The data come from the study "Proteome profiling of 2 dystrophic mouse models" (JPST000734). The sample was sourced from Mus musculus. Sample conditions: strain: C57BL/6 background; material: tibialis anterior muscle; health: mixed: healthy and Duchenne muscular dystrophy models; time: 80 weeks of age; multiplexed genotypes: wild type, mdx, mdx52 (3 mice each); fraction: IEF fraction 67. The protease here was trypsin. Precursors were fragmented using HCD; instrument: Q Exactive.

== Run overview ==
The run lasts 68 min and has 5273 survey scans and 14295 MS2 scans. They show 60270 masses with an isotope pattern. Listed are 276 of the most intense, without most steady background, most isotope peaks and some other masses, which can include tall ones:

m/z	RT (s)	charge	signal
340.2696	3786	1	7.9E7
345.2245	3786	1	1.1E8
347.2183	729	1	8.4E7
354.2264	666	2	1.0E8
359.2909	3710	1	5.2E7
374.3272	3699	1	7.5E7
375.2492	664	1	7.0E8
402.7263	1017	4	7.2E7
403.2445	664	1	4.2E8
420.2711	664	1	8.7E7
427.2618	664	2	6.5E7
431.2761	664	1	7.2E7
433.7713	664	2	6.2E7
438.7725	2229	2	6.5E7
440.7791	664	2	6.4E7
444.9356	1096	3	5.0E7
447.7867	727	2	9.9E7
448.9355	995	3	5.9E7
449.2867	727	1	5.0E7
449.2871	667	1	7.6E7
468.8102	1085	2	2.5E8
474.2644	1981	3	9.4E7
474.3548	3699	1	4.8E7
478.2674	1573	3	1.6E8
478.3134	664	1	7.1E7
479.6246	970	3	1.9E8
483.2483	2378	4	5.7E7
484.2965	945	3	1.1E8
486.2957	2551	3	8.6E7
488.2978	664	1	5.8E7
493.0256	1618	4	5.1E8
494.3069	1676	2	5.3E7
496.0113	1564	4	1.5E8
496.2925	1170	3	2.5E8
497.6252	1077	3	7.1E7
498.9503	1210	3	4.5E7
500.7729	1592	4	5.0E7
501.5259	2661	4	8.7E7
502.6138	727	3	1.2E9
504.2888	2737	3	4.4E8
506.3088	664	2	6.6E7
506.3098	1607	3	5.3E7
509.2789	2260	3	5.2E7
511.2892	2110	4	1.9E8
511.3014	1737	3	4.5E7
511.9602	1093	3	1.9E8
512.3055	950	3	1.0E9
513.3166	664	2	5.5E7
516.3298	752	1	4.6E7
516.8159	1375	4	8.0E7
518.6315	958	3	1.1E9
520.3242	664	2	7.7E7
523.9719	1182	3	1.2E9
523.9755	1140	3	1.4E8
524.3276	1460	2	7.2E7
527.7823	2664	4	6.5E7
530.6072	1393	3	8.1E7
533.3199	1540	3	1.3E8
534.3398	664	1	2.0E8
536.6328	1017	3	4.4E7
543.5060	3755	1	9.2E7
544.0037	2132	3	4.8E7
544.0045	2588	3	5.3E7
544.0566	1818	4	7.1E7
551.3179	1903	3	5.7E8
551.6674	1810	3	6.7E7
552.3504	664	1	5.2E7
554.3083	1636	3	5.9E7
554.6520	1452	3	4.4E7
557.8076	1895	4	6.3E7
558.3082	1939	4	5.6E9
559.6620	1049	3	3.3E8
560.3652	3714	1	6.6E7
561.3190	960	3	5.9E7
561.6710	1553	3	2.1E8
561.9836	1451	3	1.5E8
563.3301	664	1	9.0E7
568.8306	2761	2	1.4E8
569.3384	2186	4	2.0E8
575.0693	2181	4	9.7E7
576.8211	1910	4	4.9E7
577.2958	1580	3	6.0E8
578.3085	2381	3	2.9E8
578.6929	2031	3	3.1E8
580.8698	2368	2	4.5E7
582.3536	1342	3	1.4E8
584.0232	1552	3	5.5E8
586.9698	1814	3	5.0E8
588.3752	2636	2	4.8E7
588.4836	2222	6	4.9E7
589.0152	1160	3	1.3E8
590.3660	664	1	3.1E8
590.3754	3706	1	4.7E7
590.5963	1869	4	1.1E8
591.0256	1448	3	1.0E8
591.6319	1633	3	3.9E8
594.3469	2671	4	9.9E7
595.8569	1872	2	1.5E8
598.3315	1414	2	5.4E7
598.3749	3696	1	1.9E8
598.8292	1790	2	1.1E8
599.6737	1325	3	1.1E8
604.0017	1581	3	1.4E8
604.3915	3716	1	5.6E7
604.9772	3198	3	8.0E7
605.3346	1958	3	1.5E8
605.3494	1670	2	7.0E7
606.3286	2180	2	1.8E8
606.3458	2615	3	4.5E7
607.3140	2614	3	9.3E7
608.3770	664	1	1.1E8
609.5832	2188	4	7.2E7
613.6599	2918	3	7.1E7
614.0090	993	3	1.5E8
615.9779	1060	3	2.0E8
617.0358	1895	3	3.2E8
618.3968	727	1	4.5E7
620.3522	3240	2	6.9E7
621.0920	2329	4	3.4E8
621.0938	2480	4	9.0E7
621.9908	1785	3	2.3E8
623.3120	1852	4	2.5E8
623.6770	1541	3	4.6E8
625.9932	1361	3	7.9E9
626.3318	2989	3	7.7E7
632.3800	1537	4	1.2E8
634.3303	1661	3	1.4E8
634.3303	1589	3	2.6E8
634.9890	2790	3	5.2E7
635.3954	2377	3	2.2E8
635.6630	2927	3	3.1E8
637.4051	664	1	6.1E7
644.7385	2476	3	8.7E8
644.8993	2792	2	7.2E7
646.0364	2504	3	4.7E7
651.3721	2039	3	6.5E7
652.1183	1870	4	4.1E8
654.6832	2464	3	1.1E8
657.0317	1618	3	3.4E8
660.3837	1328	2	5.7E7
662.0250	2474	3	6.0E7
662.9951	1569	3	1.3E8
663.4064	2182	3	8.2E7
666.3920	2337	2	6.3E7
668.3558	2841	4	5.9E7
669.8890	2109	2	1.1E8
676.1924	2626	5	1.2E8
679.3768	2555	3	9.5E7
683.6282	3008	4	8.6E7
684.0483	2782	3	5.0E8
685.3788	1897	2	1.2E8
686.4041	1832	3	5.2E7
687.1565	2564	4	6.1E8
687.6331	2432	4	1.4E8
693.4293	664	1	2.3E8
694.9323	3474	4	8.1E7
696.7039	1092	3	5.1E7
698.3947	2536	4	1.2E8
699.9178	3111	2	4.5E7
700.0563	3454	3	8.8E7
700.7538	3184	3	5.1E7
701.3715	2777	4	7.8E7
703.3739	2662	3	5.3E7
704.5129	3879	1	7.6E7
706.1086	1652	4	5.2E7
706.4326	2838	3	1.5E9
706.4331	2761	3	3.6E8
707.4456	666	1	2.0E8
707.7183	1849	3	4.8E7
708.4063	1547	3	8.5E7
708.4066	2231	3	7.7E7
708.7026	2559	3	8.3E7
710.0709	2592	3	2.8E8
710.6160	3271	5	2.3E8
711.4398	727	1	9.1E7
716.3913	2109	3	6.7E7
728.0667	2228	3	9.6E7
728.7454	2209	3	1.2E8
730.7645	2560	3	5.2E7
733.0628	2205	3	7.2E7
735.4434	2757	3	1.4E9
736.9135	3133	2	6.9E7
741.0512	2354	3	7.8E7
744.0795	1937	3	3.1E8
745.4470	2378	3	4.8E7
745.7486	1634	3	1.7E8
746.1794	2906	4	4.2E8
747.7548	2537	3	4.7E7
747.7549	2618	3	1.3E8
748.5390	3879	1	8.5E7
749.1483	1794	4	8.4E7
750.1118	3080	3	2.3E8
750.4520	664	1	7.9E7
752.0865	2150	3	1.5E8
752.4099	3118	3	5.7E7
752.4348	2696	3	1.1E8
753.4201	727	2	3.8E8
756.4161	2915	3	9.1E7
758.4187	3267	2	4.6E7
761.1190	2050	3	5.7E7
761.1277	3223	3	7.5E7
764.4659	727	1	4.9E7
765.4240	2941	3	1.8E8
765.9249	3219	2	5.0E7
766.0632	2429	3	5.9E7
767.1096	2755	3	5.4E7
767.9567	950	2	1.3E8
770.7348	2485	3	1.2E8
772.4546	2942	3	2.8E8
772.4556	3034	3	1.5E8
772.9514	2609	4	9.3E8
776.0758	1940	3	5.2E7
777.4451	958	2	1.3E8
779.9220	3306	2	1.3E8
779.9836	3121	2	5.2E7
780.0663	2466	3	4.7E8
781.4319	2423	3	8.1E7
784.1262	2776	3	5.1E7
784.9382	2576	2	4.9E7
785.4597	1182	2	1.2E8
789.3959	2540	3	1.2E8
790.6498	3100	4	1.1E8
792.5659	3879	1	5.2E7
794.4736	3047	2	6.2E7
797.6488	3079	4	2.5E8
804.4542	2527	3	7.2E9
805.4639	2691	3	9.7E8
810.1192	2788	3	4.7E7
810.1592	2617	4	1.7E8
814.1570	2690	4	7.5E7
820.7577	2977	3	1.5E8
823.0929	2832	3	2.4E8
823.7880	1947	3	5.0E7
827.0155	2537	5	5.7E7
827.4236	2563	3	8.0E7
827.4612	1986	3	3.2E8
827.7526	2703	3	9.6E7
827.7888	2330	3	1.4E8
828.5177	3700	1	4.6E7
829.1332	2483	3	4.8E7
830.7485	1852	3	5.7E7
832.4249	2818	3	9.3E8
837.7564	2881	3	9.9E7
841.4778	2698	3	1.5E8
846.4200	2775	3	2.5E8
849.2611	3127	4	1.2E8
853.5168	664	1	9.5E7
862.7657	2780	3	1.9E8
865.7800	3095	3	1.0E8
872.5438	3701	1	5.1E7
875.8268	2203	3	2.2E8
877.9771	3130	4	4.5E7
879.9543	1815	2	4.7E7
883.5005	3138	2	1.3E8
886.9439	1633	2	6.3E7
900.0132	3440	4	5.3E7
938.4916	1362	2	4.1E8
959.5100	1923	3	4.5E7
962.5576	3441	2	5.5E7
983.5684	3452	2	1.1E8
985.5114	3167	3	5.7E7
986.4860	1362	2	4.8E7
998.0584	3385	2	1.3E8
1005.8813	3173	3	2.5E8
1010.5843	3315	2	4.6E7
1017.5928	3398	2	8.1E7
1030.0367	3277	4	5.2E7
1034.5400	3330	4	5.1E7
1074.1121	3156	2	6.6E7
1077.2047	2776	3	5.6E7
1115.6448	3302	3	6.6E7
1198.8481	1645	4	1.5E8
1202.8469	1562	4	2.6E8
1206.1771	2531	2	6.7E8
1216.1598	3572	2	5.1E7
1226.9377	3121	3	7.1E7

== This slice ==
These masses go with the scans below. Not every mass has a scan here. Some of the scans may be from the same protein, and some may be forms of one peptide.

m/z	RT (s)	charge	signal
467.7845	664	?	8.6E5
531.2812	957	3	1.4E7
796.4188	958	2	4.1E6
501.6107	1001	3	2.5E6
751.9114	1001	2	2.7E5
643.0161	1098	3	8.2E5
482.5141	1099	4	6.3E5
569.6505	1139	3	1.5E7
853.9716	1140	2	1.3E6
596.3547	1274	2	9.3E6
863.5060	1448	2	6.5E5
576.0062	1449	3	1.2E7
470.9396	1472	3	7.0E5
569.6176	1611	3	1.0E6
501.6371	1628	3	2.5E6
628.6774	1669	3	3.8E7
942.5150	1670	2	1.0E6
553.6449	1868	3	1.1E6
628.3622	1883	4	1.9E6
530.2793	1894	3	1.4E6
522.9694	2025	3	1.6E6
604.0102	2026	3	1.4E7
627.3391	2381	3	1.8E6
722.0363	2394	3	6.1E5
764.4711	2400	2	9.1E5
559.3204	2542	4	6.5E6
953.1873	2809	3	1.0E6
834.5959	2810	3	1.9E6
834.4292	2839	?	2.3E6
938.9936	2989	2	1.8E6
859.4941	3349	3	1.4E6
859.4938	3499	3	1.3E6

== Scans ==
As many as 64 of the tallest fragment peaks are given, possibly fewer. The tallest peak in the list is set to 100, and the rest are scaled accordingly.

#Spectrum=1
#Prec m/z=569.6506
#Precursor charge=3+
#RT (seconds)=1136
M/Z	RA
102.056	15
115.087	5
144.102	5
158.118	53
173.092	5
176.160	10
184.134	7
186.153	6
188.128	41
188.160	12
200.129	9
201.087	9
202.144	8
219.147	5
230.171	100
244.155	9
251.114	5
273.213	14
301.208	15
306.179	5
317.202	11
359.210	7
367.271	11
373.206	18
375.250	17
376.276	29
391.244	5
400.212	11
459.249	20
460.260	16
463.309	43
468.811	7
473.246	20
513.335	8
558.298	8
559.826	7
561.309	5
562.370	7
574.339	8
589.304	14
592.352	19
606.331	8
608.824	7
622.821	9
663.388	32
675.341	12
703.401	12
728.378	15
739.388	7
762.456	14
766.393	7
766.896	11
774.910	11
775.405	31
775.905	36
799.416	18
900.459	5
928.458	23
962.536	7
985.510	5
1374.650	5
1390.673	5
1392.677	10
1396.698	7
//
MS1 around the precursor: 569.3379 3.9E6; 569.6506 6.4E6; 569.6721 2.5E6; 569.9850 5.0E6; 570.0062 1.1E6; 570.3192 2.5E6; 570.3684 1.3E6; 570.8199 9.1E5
Suggested sequence: (+229.16)-SE(+14.02)ERAEVAESK(+229.16)
Match confidence: high, 85%
Next best: -
Source protein: Tropomyosin beta chain (Tpm2, P58774)
Annotation:
- immonium E, 102.056
- whole tag, 230.171
- b1, 317.202
- b4 2+, 373.206
- y1, 376.276
- b5-NH3 2+, 400.212
- b2, 460.260
- y2, 463.309
- b6 2+, 473.246
- b8 2+, 558.298
- y8 2+, 559.826
- a3, 561.309
- y3-H2O, 574.339
- b3, 589.304
- y3, 592.352
- b9 2+, 622.821
- y4, 663.388
- b4-NH3, 728.378
- y5, 762.456
- b5-NH3, 799.416
- b6-NH3, 928.458
- y7, 962.536

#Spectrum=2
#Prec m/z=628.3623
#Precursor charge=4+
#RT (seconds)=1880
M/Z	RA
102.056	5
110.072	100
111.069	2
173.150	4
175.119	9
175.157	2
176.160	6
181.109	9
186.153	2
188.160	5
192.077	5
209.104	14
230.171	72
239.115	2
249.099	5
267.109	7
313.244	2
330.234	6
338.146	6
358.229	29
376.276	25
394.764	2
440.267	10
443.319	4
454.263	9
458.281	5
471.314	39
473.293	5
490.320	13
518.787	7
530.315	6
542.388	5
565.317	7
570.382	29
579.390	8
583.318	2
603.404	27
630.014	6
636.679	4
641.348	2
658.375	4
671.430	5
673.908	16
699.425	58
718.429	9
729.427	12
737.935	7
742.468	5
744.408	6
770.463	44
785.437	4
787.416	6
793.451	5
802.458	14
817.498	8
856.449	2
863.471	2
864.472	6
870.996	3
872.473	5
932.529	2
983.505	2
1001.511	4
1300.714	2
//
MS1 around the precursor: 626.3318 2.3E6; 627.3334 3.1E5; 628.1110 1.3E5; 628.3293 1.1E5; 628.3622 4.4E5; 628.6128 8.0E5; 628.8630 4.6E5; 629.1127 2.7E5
Suggested sequence: (+229.16)-QLVEAHEQGK(+229.16)DVDLNK(+229.16)
Match confidence: very high, 99%
Next best: -
Source protein: Elongator complex protein 3 (Elp3, Q9CZX0)
Annotation:
- immonium E, 102.056
- immonium H, 110.072
- internal-AH-CO, 181.109
- internal-AH, 209.104
- whole tag, 230.171
- internal-HE-CO, 239.115
- internal-HE-H2O, 249.099
- internal-HE, 267.109
- a1, 330.234
- internal-EAH, 338.146
- b1, 358.229
- y1, 376.276
- a2, 443.319
- b6 2+, 454.263
- b2, 471.314
- y2-NH3, 473.293
- y2, 490.320
- b7 2+, 518.787
- internal-GK(+229.16)D, 530.315
- a3, 542.388
- b11 3+, 565.317
- b3, 570.382
- y3, 603.404
- b13 3+, 636.679
- internal-QGK(+229.16)D, 658.375
- a4, 671.430
- y8 2+, 673.908
- b4, 699.425
- y4, 718.429
- y9-NH3 2+, 729.427
- y9 2+, 737.935
- a5, 742.468
- b5, 770.463
- y10-H2O 2+, 793.451
- y10 2+, 802.458
- y5, 817.498
- y11 2+, 870.996
- y6, 932.529

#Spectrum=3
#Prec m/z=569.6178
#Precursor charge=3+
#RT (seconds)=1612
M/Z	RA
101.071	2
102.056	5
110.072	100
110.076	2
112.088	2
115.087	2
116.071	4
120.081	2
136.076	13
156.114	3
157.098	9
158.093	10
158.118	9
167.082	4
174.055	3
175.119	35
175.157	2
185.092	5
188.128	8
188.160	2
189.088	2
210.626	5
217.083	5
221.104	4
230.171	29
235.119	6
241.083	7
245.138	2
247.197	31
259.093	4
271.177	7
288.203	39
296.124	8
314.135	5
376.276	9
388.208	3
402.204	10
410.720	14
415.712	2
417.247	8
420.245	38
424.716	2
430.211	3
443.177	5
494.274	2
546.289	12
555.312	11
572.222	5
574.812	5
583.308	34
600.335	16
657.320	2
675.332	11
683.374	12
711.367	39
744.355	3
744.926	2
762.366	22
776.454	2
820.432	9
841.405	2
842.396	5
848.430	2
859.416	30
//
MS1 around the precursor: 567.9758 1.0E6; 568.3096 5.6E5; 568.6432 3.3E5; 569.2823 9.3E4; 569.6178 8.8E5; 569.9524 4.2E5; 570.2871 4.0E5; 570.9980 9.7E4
Suggested sequence: (+229.16)-W(+3.99)YQHPSEEELR
Match confidence: high, 90%
Next best: -
Source protein: Transmembrane protein 161B (Tmem161b, Q8C2L6)
Annotation:
- immonium Q, 101.071
- immonium E, 102.056
- immonium H, 110.072
- immonium R-NH3, 112.088
- immonium Y, 136.076
- internal-PS-CO, 157.098
- y1-NH3, 158.093
- internal-PS-H2O, 167.082
- y1, 175.119
- internal-PS, 185.092
- internal-SE-CO, 189.088
- internal-SE, 217.083
- whole tag, 230.171
- internal-HP, 235.119
- internal-EE-H2O, 241.083
- internal-EE, 259.093
- y2-NH3, 271.177
- y2, 288.203
- internal-PSE-H2O, 296.124
- internal-PSE, 314.135
- b4-H2O 2+, 415.712
- y3, 417.247
- b1, 420.245
- b4 2+, 424.716
- y7 2+, 430.211
- internal-PSEE, 443.177
- y4, 546.289
- a2, 555.312
- internal-PSEEE, 572.222
- b2, 583.308
- y5-H2O, 657.320
- y5, 675.332
- a3, 683.374
- b3, 711.367
- y6-H2O, 744.355
- y6, 762.366
- a4, 820.432
- y7-H2O, 841.405
- y7-NH3, 842.396
- b4, 848.430
- y7, 859.416

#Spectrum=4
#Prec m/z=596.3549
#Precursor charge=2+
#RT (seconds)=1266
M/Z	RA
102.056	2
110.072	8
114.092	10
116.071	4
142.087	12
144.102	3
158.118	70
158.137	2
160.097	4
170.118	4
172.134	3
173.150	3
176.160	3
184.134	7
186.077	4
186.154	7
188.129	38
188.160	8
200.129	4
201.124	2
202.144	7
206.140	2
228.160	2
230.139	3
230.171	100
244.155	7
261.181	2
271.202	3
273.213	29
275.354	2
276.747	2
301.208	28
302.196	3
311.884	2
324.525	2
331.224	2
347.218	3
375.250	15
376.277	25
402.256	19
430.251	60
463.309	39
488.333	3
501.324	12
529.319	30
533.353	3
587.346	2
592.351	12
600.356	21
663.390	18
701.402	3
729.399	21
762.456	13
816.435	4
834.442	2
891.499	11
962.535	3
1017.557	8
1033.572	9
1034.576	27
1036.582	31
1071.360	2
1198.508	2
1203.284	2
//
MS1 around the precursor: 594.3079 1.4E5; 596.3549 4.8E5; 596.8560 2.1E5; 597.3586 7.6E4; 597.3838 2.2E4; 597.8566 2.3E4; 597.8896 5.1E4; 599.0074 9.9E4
Compared with scan 1, this peptide measures about 515.23 Da lighter. Recurring here: that scan's y1, y2, y3, y4 and y5.
Suggested sequence: (+229.16)-AEVAESK(+229.16)
Match confidence: very high, 99%
Next best: -
Source protein: Tropomyosin beta chain (Tpm2, P58774)
Annotation:
- immonium E, 102.056
- whole tag, 230.171
- a1, 273.213
- b1, 301.208
- y1, 376.277
- a2, 402.256
- b2, 430.251
- y2, 463.309
- a3, 501.324
- b3, 529.319
- parent-H2O 2+, 587.346
- y3, 592.351
- b4, 600.356
- y4, 663.390
- a5, 701.402
- b5, 729.399
- y5, 762.456
- b6, 816.435
- y6, 891.499

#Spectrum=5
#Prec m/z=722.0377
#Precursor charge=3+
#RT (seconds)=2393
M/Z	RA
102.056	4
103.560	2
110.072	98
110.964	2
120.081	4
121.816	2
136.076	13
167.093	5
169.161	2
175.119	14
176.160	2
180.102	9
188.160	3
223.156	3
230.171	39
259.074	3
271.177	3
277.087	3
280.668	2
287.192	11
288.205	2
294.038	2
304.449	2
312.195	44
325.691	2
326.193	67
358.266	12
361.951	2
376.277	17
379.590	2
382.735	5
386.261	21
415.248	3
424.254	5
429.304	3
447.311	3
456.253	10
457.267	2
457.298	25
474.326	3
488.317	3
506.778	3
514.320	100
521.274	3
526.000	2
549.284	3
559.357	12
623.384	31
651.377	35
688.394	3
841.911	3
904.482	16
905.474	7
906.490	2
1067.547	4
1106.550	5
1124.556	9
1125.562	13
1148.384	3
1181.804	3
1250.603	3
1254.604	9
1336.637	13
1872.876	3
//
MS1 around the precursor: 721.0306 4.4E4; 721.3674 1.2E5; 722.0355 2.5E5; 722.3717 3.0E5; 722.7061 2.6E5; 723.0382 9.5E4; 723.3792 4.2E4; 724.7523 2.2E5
Suggested sequence: (+229.16)-GVAGHIM(+15.99)EGYSEEASLLR
Match confidence: very high, 99%
Next best: -
Source protein: Synaptopodin (Synpo, Q8CC35)
Annotation:
- immonium E, 102.056
- immonium H, 110.072
- immonium Y, 136.076
- y1, 175.119
- whole tag, 230.171
- internal-M(+15.99)E-H2O, 259.074
- y2-NH3, 271.177
- internal-M(+15.99)E, 277.087
- b1, 287.192
- y2, 288.205
- b5 2+, 326.193
- a2, 358.266
- b6 2+, 382.735
- b2, 386.261
- a3, 429.304
- b7 2+, 456.253
- b3, 457.298
- y4, 488.317
- b4, 514.320
- b9 2+, 549.284
- y5, 559.357
- a5, 623.384
- b5, 651.377
- y6, 688.394
- y8, 904.482
- y9, 1067.547
- y10-H2O, 1106.550
- y10, 1124.556
- y12-CH4SO, 1336.637

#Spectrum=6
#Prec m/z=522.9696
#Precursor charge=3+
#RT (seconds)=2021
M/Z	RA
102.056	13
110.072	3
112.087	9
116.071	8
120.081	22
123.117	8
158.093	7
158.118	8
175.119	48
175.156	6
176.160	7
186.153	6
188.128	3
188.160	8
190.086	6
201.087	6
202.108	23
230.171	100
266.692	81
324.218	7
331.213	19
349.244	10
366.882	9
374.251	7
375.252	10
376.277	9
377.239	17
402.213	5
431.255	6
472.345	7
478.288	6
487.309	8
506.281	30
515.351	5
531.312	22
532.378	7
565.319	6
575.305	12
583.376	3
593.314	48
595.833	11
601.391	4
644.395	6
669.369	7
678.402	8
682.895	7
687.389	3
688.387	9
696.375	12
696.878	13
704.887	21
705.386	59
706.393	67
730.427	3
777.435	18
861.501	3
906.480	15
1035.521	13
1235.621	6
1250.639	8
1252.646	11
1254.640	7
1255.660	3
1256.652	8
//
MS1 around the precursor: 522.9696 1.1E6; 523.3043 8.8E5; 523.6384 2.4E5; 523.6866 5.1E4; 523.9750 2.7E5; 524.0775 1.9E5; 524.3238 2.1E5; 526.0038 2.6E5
Suggested sequence: (+229.16)-FESLAEEK(+229.16)R
Match confidence: very high, 99%
Next best: -
Source protein: Hematopoietic lineage cell-specific protein (Hcls1, P49710)
Annotation:
- immonium E, 102.056
- immonium R-NH3, 112.087
- immonium F, 120.081
- y1-NH3, 158.093
- y1, 175.119
- internal-AE, 201.087
- whole tag, 230.171
- y2 2+, 266.692
- y3 2+, 331.213
- a1, 349.244
- b1, 377.239
- y5 2+, 431.255
- a2, 478.288
- internal-EK(+229.16), 487.309
- b2, 506.281
- y2-NH3, 515.351
- y7 2+, 531.312
- y2, 532.378
- a3, 565.319
- b3-H2O, 575.305
- b3, 593.314
- y8 2+, 595.833
- y3-NH3, 644.395
- a4, 678.402
- internal-AEEK(+229.16), 687.389
- b4-H2O, 688.387
- b4, 706.393
- b5, 777.435
- y5, 861.501
- b6, 906.480
- b7, 1035.521

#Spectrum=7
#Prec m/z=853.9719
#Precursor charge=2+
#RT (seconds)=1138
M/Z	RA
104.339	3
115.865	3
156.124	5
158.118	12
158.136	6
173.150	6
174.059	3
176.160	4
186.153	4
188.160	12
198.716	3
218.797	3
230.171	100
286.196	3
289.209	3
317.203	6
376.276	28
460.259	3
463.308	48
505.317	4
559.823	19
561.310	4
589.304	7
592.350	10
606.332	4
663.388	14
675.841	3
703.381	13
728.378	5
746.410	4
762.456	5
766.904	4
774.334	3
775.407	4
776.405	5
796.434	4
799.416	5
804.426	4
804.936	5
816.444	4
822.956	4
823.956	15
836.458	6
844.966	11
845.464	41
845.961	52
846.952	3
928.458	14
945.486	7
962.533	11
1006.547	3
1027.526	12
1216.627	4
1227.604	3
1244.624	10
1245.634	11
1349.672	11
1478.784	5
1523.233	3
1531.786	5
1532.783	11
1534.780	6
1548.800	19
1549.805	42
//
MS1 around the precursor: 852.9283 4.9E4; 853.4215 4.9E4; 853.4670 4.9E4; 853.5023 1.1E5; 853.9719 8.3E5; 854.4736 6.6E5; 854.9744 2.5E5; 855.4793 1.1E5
The same neutral mass as scan 1, at another charge and at about the same time. Recurring here: that scan's b3, y1, y2, y3, y4, y5, y7 and y8 2+.
Suggested sequence: (+229.16)-SE(+14.02)ERAEVAESK(+229.16)
Match confidence: moderate, 80%
Next best: (+229.16)-SEE(+14.02)RAEVAESK(+229.16) (very low, 10%)
The peaks do not settle the modification site.
Source protein: Tropomyosin beta chain (Tpm2, P58774)
Annotation under the best match:
- whole tag, 230.171
- a1, 289.209
- b1, 317.203
- y1, 376.276
- b2, 460.259
- y2, 463.308
- y8 2+, 559.823
- a3, 561.310
- b3, 589.304
- y3, 592.350
- y4, 663.388
- b4-NH3, 728.378
- y5, 762.456
- b5-NH3, 799.416
- b5, 816.444
- parent-H2O 2+, 844.966
- parent-NH3 2+, 845.464
- parent-NH3 2+ isotope, 845.961
- b6-NH3, 928.458
- b6, 945.486
- y7, 962.533
- b7-NH3, 1027.526
- b9-NH3, 1227.604
- b9, 1244.624
- b9 isotope, 1245.634

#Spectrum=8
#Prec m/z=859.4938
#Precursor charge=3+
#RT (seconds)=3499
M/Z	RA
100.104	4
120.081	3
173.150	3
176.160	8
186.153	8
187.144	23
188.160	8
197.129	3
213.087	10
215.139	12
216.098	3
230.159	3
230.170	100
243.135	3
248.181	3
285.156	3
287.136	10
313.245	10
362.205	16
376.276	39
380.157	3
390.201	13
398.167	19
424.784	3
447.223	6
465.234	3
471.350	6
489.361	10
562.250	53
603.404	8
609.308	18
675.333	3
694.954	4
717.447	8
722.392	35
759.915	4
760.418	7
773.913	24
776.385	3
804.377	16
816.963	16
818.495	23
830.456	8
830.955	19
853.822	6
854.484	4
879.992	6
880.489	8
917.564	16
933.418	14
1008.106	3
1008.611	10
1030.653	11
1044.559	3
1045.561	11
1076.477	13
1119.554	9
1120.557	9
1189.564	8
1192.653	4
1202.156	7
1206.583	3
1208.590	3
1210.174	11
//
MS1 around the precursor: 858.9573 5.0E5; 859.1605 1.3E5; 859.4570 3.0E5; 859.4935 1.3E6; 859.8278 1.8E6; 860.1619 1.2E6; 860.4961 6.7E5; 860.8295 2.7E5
Suggested sequence: (+229.16)-C(+57.02)GDLEEE(+14.02)LK(+229.16)IVTNNLK(+229.16)
Match confidence: high, 90%
Next best: -
Source protein: Tropomyosin beta chain (Tpm2, P58774)
Annotation:
- internal-LE-CO, 215.139
- internal-TN, 216.098
- whole tag, 230.170
- internal-LE, 243.135
- a1, 362.205
- y1, 376.276
- b1, 390.201
- b2, 447.223
- y2-H2O, 471.350
- y2, 489.361
- b3, 562.250
- y3, 603.404
- b4, 675.333
- y4, 717.447
- b9 2+, 773.913
- a5, 776.385
- b5, 804.377
- y5, 818.495
- b10 2+, 830.456
- parent-NH3 3+, 853.822
- b11 2+, 879.992
- b11 2+ isotope, 880.489
- y6, 917.564
- b6, 933.418
- y13 2+, 1008.106
- y7, 1030.653
- b14 2+, 1044.559
- b7, 1076.477
- b8, 1189.564

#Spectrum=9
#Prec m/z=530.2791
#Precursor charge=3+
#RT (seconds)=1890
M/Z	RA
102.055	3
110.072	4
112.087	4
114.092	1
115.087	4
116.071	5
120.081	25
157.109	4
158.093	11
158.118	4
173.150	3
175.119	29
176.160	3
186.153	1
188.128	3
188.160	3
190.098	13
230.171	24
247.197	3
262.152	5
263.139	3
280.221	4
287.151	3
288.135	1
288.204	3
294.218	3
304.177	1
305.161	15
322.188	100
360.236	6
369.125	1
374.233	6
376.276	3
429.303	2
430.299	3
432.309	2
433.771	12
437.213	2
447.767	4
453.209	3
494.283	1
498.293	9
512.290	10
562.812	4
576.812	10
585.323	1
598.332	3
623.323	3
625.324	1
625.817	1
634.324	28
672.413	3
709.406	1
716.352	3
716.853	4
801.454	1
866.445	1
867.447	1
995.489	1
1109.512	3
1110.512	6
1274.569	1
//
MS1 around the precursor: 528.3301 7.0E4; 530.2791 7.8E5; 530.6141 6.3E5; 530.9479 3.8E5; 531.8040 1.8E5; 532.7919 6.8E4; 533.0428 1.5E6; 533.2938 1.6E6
Suggested sequence: (+229.16)-K(+229.16)C(+57.02)FEEDFR
Match confidence: very high, 99%
Next best: -
Source protein: Striatin-interacting protein 1 (Strip1, Q8C079) (or a close relative)
Annotation:
- immonium E, 102.055
- immonium R-NH3, 112.087
- immonium F, 120.081
- y1-H2O, 157.109
- y1-NH3, 158.093
- y1, 175.119
- whole tag, 230.171
- b1 2+, 294.218
- y2-H2O, 304.177
- y2-NH3, 305.161
- y2, 322.188
- b2 2+, 374.233
- y3, 437.213
- b3 2+, 447.767
- b4 2+, 512.290
- b5 2+, 576.812
- b6-H2O 2+, 625.324
- b6-NH3 2+, 625.817
- b6 2+, 634.324

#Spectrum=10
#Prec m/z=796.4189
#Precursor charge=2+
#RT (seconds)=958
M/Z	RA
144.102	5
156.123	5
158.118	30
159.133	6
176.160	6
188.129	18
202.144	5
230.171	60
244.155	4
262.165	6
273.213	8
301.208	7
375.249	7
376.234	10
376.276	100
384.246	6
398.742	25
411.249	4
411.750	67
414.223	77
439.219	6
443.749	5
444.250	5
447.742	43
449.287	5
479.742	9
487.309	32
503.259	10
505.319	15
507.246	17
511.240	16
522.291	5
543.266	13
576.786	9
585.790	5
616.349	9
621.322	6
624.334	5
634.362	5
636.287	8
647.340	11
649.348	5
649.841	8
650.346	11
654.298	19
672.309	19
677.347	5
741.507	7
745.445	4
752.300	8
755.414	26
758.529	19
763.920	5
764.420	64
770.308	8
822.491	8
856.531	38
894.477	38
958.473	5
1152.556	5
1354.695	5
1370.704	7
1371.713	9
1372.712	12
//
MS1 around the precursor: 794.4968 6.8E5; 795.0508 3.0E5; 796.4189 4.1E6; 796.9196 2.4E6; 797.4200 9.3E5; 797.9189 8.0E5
Suggested sequence: (+229.16)-AM(+15.99)K(+229.16)DEEK(+229.16) with a calcium ion in place of two protons (+37.947 Da) (unlocalised)
Match confidence: high, 90%
Next best: -
Source protein: Tropomyosin beta chain (Tpm2, P58774) (or a close relative)
Annotation:
- whole tag, 230.171
- a1, 273.213
- b1, 301.208
- y1, 376.276
- b2-CH4SO, 384.246
- b4 2+, 479.742
- y2-H2O, 487.309
- y2, 505.319
- y3-H2O, 616.349
- y3, 634.362
- b3-CH4SO, 741.507
- parent-CH4SO 2+, 764.420
- y4-NH3, 770.308
- b4-CH4SO, 894.477
- b4, 958.473
- b6-CH4SO, 1152.556

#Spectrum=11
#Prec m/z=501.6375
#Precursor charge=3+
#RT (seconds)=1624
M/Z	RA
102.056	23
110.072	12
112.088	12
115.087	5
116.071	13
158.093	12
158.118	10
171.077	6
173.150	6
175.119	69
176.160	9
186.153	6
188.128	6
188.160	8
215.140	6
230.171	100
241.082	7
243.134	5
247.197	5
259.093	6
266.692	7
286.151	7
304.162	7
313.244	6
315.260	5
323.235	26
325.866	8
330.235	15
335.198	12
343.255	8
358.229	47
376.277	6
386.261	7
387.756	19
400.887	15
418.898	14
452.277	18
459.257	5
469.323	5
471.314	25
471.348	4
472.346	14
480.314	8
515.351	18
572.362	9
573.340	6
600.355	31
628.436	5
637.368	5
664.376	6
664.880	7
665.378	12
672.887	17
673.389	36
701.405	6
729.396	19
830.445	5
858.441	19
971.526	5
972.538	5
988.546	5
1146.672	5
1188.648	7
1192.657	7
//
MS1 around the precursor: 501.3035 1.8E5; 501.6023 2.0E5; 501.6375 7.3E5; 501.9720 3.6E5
Suggested sequence: (+229.16)-QELEELRK(+229.16)
Match confidence: high, 95%
Next best: (+229.16)-QLEEELRK(+229.16) (very low, 5%)
Two adjacent residues could be the other way round.
Source protein: Gamma-tubulin complex component 2 (Tubgcp2, Q921G8)
Annotation under the best match:
- immonium E, 102.056
- immonium R-NH3, 112.088
- whole tag, 230.171
- y2 2+, 266.692
- y3 2+, 323.235
- a1, 330.235
- b1, 358.229
- y1, 376.277
- y4 2+, 387.756
- y5 2+, 452.277
- y2-NH3, 515.351
- a3, 572.362
- y7 2+, 573.340
- b3, 600.355
- y3-NH3, 628.436
- a4, 701.405
- b4, 729.396
- a5, 830.445
- b5, 858.441
- b6, 971.526
- b6 isotope, 972.538

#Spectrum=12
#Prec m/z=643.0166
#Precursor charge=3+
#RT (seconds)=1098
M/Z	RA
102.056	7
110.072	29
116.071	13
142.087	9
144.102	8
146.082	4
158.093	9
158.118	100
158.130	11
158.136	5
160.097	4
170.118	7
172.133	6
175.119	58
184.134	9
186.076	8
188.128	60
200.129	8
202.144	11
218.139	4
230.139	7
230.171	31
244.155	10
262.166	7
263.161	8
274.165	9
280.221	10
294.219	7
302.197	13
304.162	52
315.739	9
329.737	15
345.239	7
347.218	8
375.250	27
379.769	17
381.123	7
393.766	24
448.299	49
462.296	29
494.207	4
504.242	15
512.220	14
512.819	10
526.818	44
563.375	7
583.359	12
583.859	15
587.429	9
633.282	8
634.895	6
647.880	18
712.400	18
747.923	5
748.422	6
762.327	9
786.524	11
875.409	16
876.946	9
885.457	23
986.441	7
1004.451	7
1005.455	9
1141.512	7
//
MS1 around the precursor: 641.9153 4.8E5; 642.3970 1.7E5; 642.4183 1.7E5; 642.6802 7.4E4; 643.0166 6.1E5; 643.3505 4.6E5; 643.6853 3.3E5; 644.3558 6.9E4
Suggested sequence: (+229.16)-K(+229.16)AQHELEEAEER
Match confidence: very high, 99%
Next best: -
Source protein: Myosin-3 (Myh3, P13541)
Annotation:
- immonium E, 102.056
- immonium H, 110.072
- y1-NH3, 158.093
- y1, 175.119
- whole tag, 230.171
- b1 2+, 294.219
- y2, 304.162
- b2 2+, 329.737
- b3 2+, 393.766
- b4 2+, 462.296
- y4, 504.242
- b5 2+, 526.818
- b6 2+, 583.359
- b6 2+ isotope, 583.859
- b1, 587.429
- y5, 633.282
- b7 2+, 647.880
- b8 2+, 712.400
- b9 2+, 747.923
- b9 2+ isotope, 748.422
- y6, 762.327
- b3, 786.524
- y7, 875.409
- y8-H2O, 986.441
- y8, 1004.451
- y8 isotope, 1005.455
- y9, 1141.512

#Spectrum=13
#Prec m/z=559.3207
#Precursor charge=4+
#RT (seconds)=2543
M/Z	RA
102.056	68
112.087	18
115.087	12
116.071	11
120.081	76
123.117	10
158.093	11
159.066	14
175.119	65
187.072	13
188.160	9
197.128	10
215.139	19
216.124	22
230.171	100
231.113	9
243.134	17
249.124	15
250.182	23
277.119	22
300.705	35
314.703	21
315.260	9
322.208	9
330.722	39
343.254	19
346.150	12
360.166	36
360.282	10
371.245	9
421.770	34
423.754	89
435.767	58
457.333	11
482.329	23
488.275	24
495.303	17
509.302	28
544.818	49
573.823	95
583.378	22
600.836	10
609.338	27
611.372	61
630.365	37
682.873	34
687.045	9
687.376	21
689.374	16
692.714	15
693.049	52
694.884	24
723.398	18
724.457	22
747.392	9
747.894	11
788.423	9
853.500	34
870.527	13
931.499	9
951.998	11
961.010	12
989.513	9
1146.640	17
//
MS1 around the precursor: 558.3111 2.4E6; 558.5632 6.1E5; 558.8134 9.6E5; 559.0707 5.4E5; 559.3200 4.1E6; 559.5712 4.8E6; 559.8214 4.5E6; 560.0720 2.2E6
Suggested sequence: (+229.16)-IRELEFELEGEQK(+229.16)R
Match confidence: very high, 99%
Next best: -
Source protein: Myosin-3 (Myh3, P13541)
Annotation:
- immonium E, 102.056
- immonium R-NH3, 112.087
- immonium F, 120.081
- y1-NH3, 158.093
- y1, 175.119
- internal-EG, 187.072
- internal-EL-CO, 215.139
- whole tag, 230.171
- internal-EL, 243.134
- internal-EF-CO, 249.124
- b2 2+, 250.182
- internal-EF, 277.119
- b3 2+, 314.703
- a1, 315.260
- y3-NH3 2+, 322.208
- y3 2+, 330.722
- b1, 343.254
- b4 2+, 371.245
- y5 2+, 423.754
- b5 2+, 435.767
- b2-NH3, 482.329
- y6 2+, 488.275
- b6 2+, 509.302
- y7 2+, 544.818
- b7 2+, 573.823
- y8 2+, 609.338
- b3-NH3, 611.372
- b8 2+, 630.365
- y9 2+, 682.873
- b9 2+, 694.884
- b10 2+, 723.398
- b4-NH3, 724.457
- y10 2+, 747.392
- y10 2+ isotope, 747.894
- b5-NH3, 853.500
- b5, 870.527
- b7, 1146.640

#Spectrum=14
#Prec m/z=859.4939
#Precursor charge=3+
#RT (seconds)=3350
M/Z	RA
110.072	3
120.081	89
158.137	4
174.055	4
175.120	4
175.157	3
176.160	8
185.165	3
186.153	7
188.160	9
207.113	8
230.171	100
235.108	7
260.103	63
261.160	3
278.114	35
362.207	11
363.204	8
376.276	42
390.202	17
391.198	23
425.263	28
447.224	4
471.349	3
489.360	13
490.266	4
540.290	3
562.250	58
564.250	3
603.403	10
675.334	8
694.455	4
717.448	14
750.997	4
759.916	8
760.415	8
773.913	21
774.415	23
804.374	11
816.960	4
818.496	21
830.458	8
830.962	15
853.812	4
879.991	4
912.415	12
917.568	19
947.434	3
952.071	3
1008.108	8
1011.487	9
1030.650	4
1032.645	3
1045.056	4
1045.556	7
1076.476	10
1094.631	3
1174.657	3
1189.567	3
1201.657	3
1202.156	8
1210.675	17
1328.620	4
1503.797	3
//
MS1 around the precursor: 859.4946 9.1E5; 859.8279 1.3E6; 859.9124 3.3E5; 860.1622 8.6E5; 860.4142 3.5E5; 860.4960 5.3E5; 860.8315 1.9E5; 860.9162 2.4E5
Same precursor as scan 8, but 2 min earlier. A modification may sit on another residue here, which would move the fragments between the two sites. Recurring here: that scan's y1, y2, y3, y4, y5, y6, y7 and y13 2+.
Suggested sequence: (+229.16)-C(+57.02)GDLEE(+14.02)ELK(+229.16)IVTNNLK(+229.16)
Match confidence: high, 85%
Next best: -
Source protein: Tropomyosin beta chain (Tpm2, P58774)
Annotation:
- whole tag, 230.171
- a1, 362.207
- y1, 376.276
- b1, 390.202
- b2, 447.224
- y2-H2O, 471.349
- y2, 489.360
- b3, 562.250
- y3, 603.403
- b4, 675.334
- y8 2+, 694.455
- y4, 717.448
- y9 2+, 750.997
- b9 2+, 773.913
- b9 2+ isotope, 774.415
- b5, 804.374
- y5, 818.496
- b10 2+, 830.458
- b10 2+ isotope, 830.962
- parent-NH3 3+, 853.812
- b11 2+, 879.991
- y6, 917.568
- b6, 947.434
- y13 2+, 1008.108
- y7, 1030.650
- b7, 1076.476
- b8, 1189.567

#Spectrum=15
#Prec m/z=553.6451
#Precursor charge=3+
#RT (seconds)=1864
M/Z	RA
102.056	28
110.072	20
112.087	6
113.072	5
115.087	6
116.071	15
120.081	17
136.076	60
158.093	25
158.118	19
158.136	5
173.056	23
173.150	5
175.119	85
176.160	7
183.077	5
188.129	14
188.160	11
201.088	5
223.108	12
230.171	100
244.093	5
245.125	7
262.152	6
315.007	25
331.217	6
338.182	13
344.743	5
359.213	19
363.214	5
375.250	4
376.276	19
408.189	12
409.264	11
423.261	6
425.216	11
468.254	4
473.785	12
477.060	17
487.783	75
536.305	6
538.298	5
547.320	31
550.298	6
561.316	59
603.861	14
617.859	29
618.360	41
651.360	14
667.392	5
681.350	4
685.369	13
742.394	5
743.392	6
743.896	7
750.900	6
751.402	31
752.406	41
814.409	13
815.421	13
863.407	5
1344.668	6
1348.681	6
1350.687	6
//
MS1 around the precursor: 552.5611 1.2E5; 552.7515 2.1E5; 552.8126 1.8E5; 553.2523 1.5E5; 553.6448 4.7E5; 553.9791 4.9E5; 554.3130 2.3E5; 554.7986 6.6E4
Suggested sequence: (+229.16)-EK(+229.16)EEFIYSR
Match confidence: very high, 99%
Next best: -
Source protein: Cytochrome c oxidase assembly factor 8 (Coa8, Q9CQW7)
Annotation:
- immonium E, 102.056
- immonium R-NH3, 112.087
- immonium F, 120.081
- immonium Y, 136.076
- y1-NH3, 158.093
- y1, 175.119
- whole tag, 230.171
- y2-NH3, 245.125
- y2, 262.152
- a1, 331.217
- b1, 359.213
- y3-NH3, 408.189
- b3 2+, 423.261
- y3, 425.216
- b4 2+, 487.783
- y4, 538.298
- b5 2+, 561.316
- b6 2+, 617.859
- b6 2+ isotope, 618.360
- y5, 685.369
- y6, 814.409

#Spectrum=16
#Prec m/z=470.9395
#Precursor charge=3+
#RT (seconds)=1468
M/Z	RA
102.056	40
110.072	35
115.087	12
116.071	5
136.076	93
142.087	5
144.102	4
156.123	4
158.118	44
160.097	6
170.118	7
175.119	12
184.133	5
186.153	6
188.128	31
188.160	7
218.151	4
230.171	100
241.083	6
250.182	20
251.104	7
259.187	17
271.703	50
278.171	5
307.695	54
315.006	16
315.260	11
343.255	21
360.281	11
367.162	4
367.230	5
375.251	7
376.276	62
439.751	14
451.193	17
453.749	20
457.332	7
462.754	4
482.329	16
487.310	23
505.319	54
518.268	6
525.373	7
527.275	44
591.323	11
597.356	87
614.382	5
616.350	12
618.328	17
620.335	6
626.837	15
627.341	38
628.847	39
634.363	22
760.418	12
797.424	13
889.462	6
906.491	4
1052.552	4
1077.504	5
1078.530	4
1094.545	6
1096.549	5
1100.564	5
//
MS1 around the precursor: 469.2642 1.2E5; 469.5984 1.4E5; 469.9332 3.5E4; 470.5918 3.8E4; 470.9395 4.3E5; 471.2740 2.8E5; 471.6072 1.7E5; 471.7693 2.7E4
Suggested sequence: (+229.16)-LRDYEEK(+229.16)
Match confidence: very high, 99%
Next best: -
Source protein: Protein Hook homolog 1 (Hook1, Q8BIL5)
Annotation:
- immonium E, 102.056
- immonium Y, 136.076
- whole tag, 230.171
- b2 2+, 250.182
- b3 2+, 307.695
- a1, 315.260
- b1, 343.255
- y1, 376.276
- b5 2+, 453.749
- b2-NH3, 482.329
- y2-H2O, 487.310
- y2, 505.319
- b6 2+, 518.268
- b3-NH3, 597.356
- b3, 614.382
- y3-H2O, 616.350
- y3, 634.363
- b4-NH3, 760.418
- y4, 797.424
- b5-NH3, 889.462
- b5, 906.491

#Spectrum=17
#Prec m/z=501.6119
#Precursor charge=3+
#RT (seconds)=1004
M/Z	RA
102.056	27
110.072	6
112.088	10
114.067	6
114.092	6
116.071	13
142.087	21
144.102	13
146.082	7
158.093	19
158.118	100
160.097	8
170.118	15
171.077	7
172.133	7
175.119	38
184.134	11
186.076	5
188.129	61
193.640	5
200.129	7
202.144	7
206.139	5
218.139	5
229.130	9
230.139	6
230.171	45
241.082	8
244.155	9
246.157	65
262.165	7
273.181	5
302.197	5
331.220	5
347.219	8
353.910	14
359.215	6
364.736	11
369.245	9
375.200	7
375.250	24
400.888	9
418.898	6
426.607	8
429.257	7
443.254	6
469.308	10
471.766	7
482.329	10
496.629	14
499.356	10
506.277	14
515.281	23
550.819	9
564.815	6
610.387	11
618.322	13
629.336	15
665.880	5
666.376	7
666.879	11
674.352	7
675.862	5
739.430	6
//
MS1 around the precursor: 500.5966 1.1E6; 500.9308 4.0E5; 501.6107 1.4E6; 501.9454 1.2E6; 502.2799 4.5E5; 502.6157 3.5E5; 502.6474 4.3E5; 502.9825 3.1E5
Suggested sequence: (+229.16)-RLQEEGSVEAR
Match confidence: very high, 99%
Next best: -
Source protein: Coiled-coil domain-containing protein 124 (Ccdc124, Q9D8X2)
Annotation:
- immonium E, 102.056
- immonium R-NH3, 112.088
- y1-NH3, 158.093
- y1, 175.119
- b1 2+, 193.640
- y2-NH3, 229.130
- whole tag, 230.171
- y2, 246.157
- y3, 375.200
- b5 2+, 443.254
- b6 2+, 471.766
- b2-NH3, 482.329
- b2, 499.356
- b7-H2O 2+, 506.277
- b7 2+, 515.281
- b8 2+, 564.815
- b3-NH3, 610.387
- y6, 618.322
- b9 2+, 629.336
- b4-NH3, 739.430

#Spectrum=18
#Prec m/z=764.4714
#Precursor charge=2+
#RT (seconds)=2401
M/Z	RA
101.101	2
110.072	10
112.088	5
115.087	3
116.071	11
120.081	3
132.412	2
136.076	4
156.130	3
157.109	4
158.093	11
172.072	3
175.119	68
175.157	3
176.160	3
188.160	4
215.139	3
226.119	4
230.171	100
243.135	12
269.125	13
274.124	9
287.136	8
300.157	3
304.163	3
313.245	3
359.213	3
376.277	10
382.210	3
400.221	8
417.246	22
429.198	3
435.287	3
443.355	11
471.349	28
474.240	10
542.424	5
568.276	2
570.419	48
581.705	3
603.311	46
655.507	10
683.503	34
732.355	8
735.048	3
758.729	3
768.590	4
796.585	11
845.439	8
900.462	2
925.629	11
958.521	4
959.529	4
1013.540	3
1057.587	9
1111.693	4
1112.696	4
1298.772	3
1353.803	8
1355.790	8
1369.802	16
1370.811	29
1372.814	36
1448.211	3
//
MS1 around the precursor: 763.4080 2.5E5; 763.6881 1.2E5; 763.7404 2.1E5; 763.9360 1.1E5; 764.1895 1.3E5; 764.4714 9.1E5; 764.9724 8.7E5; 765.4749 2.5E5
Suggested sequence: K(+229.16)LVILEGELER
Match confidence: moderate, 75%
Next best: (+229.16)-KLVILEGELER (very low, 25%)
The peaks do not settle the modification site.
Source protein: Tropomyosin beta chain (Tpm2, P58774)
Annotation under the best match:
- immonium R-NH3, 112.088
- y1-H2O, 157.109
- y1-NH3, 158.093
- y1, 175.119
- internal-LE-CO, 215.139
- whole tag, 230.171
- internal-LE, 243.135
- y2-NH3, 287.136
- internal-LEG, 300.157
- y2, 304.163
- y3-NH3, 400.221
- y3, 417.246
- internal-LEGE, 429.198
- a2, 443.355
- b2, 471.349
- a3, 542.424
- b3, 570.419
- y5, 603.311
- a4, 655.507
- b4, 683.503
- y6, 732.355
- a5, 768.590
- b5, 796.585
- y7, 845.439
- b6, 925.629
- y8, 958.521
- y8 isotope, 959.529
- y9, 1057.587
- b8, 1111.693
- b8 isotope, 1112.696

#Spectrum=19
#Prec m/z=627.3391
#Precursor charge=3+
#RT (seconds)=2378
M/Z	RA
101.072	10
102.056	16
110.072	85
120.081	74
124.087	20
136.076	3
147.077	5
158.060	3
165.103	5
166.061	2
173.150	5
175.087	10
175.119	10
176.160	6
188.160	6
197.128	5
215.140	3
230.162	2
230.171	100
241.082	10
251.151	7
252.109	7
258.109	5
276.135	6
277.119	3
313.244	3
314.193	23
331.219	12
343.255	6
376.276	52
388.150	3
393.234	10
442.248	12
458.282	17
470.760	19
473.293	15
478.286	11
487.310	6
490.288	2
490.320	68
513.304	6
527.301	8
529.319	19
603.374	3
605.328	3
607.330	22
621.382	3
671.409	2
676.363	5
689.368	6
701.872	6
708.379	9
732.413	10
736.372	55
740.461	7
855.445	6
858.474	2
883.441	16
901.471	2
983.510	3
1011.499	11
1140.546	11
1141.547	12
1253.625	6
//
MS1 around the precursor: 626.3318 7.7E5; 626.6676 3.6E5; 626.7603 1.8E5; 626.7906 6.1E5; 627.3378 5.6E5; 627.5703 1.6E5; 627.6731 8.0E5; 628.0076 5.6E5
Suggested sequence: (+229.16)-TFEEFQELHNK(+229.16)
Match confidence: very high, 99%
Next best: -
Source protein: Phosphatidylinositol-4-phosphate 3-kinase catalytic subunit type 2 beta (Pik3c2b, E9QAN8)
Annotation:
- immonium Q, 101.072
- immonium E, 102.056
- immonium H, 110.072
- immonium F, 120.081
- whole tag, 230.171
- internal-LH, 251.151
- internal-HN, 252.109
- internal-QE, 258.109
- internal-FQ, 276.135
- internal-FE, 277.119
- y3 2+, 314.193
- b1, 331.219
- y1, 376.276
- y2-NH3, 473.293
- b2, 478.286
- y2, 490.320
- b3, 607.330
- a4, 708.379
- b4, 736.372
- y4, 740.461
- a5, 855.445
- b5, 883.441
- a6, 983.510
- b6, 1011.499
- b7, 1140.546
- b7 isotope, 1141.547
- b8, 1253.625

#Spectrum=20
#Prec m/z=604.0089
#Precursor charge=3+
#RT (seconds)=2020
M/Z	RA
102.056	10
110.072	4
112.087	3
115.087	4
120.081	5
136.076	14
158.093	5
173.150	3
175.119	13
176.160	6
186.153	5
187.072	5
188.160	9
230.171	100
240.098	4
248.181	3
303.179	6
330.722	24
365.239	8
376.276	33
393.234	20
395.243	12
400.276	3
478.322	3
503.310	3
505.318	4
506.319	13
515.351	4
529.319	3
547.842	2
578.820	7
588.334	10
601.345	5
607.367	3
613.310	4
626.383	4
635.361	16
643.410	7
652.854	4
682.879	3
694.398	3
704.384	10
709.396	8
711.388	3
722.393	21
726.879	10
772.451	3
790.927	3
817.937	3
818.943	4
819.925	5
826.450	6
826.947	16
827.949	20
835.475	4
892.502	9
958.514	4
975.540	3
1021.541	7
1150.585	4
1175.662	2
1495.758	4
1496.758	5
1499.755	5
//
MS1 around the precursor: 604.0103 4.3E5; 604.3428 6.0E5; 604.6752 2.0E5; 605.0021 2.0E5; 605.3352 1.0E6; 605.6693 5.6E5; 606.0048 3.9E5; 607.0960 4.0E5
Suggested sequence: (+229.16)-YLESLGEEQRK(+229.16)
Match confidence: very high, 99%
Next best: -
Source protein: Nucleobindin-1 (Nucb1, Q02819)
Annotation:
- immonium E, 102.056
- immonium R-NH3, 112.087
- immonium Y, 136.076
- internal-GE, 187.072
- whole tag, 230.171
- y3 2+, 330.722
- a1, 365.239
- y1, 376.276
- b1, 393.234
- y4 2+, 395.243
- a2, 478.322
- b2, 506.319
- y2-NH3, 515.351
- y8 2+, 588.334
- a3, 607.367
- b3, 635.361
- y3-NH3, 643.410
- y9 2+, 652.854
- a4, 694.398
- b4-H2O, 704.384
- y10 2+, 709.396
- b4, 722.393
- y4-NH3, 772.451
- b5, 835.475
- b6, 892.502
- y6-NH3, 958.514
- y6, 975.540
- b7, 1021.541
- b8, 1150.585
- y8, 1175.662

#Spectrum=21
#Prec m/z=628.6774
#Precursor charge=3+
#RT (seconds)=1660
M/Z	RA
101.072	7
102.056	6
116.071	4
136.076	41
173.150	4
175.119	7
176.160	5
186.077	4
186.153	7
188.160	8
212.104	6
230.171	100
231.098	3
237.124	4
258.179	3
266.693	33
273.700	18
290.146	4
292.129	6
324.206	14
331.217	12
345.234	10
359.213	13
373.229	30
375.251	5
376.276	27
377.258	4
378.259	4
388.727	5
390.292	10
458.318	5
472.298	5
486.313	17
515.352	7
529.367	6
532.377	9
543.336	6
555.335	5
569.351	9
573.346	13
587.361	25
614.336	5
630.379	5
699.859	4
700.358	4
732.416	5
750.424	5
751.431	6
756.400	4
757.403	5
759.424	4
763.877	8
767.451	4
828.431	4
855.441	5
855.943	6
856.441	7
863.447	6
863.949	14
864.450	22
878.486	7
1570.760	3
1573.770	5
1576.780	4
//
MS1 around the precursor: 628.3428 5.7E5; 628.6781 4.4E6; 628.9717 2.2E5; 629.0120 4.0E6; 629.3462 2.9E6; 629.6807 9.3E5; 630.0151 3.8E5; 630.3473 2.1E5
Suggested sequence: (+229.16)-E(+14.02)LTYQSE(+14.02)EDRK(+229.16)
Match confidence: high, 85%
Next best: -
Source protein: Myosin-3 (Myh3, P13541)
Annotation:
- immonium Q, 101.072
- immonium E, 102.056
- immonium Y, 136.076
- whole tag, 230.171
- internal-SE(+14.02), 231.098
- y2-NH3 2+, 258.179
- y2 2+, 266.693
- internal-YQ, 292.129
- y3 2+, 324.206
- a1, 345.234
- b1, 373.229
- y1, 376.276
- y4 2+, 388.727
- a2, 458.318
- b2, 486.313
- y2-NH3, 515.352
- y2, 532.377
- b3-H2O, 569.351
- b3, 587.361
- y3-NH3, 630.379
- y9 2+, 699.859
- y9 2+ isotope, 700.358
- b4-H2O, 732.416
- b4, 750.424
- y10 2+, 756.400
- y4-NH3, 759.424
- b5, 878.486

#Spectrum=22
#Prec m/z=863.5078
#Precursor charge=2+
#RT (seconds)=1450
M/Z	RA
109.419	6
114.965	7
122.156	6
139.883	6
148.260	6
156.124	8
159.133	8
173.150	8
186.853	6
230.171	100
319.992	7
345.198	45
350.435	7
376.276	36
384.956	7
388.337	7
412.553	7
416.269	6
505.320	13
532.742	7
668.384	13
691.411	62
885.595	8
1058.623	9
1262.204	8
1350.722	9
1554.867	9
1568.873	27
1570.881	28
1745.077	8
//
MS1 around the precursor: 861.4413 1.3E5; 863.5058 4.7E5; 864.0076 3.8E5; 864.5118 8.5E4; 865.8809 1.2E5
Suggested sequence: (+229.16)-DVQK(+229.16)EYEK(+229.16)
Match confidence: high, 95%
Next best: -
Source protein: Sarcolemmal membrane-associated protein (Slmap, Q3URD3)
Annotation:
- whole tag, 230.171
- b1, 345.198
- y1, 376.276
- a2, 416.269
- y2, 505.320
- y3, 668.384
- y7 2+, 691.411
- b5, 1058.623
- b7, 1350.722

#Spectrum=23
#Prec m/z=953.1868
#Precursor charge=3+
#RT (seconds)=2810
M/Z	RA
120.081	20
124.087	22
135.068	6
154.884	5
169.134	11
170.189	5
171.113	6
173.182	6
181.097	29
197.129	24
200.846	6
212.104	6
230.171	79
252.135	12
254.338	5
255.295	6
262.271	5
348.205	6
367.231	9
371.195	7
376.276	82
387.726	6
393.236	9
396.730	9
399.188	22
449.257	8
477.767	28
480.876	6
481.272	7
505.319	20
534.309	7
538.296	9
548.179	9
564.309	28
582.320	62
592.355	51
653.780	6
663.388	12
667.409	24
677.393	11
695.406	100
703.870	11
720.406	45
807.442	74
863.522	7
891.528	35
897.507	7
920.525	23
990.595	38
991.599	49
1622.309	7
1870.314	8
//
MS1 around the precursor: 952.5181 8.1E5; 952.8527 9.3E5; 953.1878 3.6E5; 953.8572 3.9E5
Suggested sequence: (+229.16)-HGGTIPVVPTAEFQ(+0.98)DRISGASEK(+229.16) with an M+2 precursor
Match confidence: moderate, 80%
Next best: (+229.16)-HGGTIPVVPTAEFQDRISGASEK(+229.16) with an M+3 precursor (very low, 5%)
The 1 Da shift has two readings: isotope or deamidation.
Source protein: Glutamate dehydrogenase 1, mitochondrial (Glud1, P26443)
Annotation under the best match:
- immonium F, 120.081
- internal-PV-CO, 169.134
- internal-PV, 197.129
- whole tag, 230.171
- b5 2+, 348.205
- b1, 367.231
- y1, 376.276
- b6-H2O 2+, 387.726
- b6 2+, 396.730
- internal-PTAE, 399.188
- b3, 481.272
- y2, 505.319
- b4-H2O, 564.309
- b4, 582.320
- y3, 592.355
- y4, 663.388
- a5, 667.409
- b5-H2O, 677.393
- b5, 695.406
- y5, 720.406
- y6, 807.442
- b7, 891.528
- y7, 920.525
- b8, 990.595
- b8 isotope, 991.599

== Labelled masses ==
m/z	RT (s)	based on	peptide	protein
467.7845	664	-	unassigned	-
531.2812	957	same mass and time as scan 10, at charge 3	(+229.16)-AM(+15.99)K(+229.16)DEEK(+229.16) and a calcium ion in place of two protons (+37.947 Da), position not fixed by the fragments	Tpm2 (or a close relative)
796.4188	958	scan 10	(+229.16)-AM(+15.99)K(+229.16)DEEK(+229.16) and a calcium ion in place of two protons (+37.947 Da), position not fixed by the fragments	Tpm2 (or a close relative)
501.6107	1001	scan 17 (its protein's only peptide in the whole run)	(+229.16)-RLQEEGSVEAR	Ccdc124 (rests on one peptide)
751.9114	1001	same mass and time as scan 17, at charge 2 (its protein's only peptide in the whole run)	(+229.16)-RLQEEGSVEAR	Ccdc124 (rests on one peptide)
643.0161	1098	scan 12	(+229.16)-K(+229.16)AQHELEEAEER	Myh3
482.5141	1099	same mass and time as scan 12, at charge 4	(+229.16)-K(+229.16)AQHELEEAEER	Myh3
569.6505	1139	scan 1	(+229.16)-SE(+14.02)ERAEVAESK(+229.16)	Tpm2
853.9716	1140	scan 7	(+229.16)-SE(+14.02)ERAEVAESK(+229.16) (site uncertain)	Tpm2
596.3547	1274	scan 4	(+229.16)-AEVAESK(+229.16)	Tpm2
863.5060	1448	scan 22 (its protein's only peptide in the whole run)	(+229.16)-DVQK(+229.16)EYEK(+229.16)	Slmap (rests on one peptide)
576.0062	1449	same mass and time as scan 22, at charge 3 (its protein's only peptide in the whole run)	(+229.16)-DVQK(+229.16)EYEK(+229.16)	Slmap (rests on one peptide)
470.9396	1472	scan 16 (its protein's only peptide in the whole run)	(+229.16)-LRDYEEK(+229.16)	Hook1 (rests on one peptide)
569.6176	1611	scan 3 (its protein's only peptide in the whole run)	(+229.16)-W(+3.99)YQHPSEEELR	Tmem161b (rests on one peptide)
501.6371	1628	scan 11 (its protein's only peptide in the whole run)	(+229.16)-QELEELRK(+229.16)	Tubgcp2 (rests on one peptide)
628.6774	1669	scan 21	(+229.16)-E(+14.02)LTYQSE(+14.02)EDRK(+229.16)	Myh3
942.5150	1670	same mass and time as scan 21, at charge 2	(+229.16)-E(+14.02)LTYQSE(+14.02)EDRK(+229.16)	Myh3
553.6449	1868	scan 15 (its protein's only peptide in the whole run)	(+229.16)-EK(+229.16)EEFIYSR	Coa8 (rests on one peptide)
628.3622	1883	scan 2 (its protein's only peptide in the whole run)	(+229.16)-QLVEAHEQGK(+229.16)DVDLNK(+229.16)	Elp3 (rests on one peptide)
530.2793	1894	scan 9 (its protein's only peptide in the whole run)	(+229.16)-K(+229.16)C(+57.02)FEEDFR	Strip1 (or a close relative) (rests on one peptide)
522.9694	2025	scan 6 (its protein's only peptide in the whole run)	(+229.16)-FESLAEEK(+229.16)R	Hcls1 (rests on one peptide)
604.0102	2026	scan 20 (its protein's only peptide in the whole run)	(+229.16)-YLESLGEEQRK(+229.16)	Nucb1 (rests on one peptide)
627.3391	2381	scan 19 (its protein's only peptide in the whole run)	(+229.16)-TFEEFQELHNK(+229.16)	Pik3c2b (rests on one peptide)
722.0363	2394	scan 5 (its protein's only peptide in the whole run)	(+229.16)-GVAGHIM(+15.99)EGYSEEASLLR	Synpo (rests on one peptide)
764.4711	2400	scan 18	K(+229.16)LVILEGELER (site uncertain)	Tpm2
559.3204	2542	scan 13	(+229.16)-IRELEFELEGEQK(+229.16)R	Myh3
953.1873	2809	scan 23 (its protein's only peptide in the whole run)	(+229.16)-HGGTIPVVPTAEFQ(+0.98)DRISGASEK(+229.16) with an M+2 precursor (uncertain)	Glud1 (rests on one peptide)
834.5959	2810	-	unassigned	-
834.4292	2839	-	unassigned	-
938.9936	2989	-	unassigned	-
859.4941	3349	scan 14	(+229.16)-C(+57.02)GDLEE(+14.02)ELK(+229.16)IVTNNLK(+229.16)	Tpm2
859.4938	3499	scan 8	(+229.16)-C(+57.02)GDLEEE(+14.02)LK(+229.16)IVTNNLK(+229.16)	Tpm2

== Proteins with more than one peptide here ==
- Scans 1, 4, 7, 8, 10, 14 and 18: 5 peptides of Tropomyosin beta chain (Tpm2, P58774). These scans cover residues 134-140 and 168-205 of its 284 residues. 1 of the peptides could also come from a close relative.
- Scans 12, 13 and 21: 3 peptides of Myosin-3 (Myh3, P13541). These scans cover residues 1820-1833, 1850-1860 and 1899-1910 of its 1940 residues.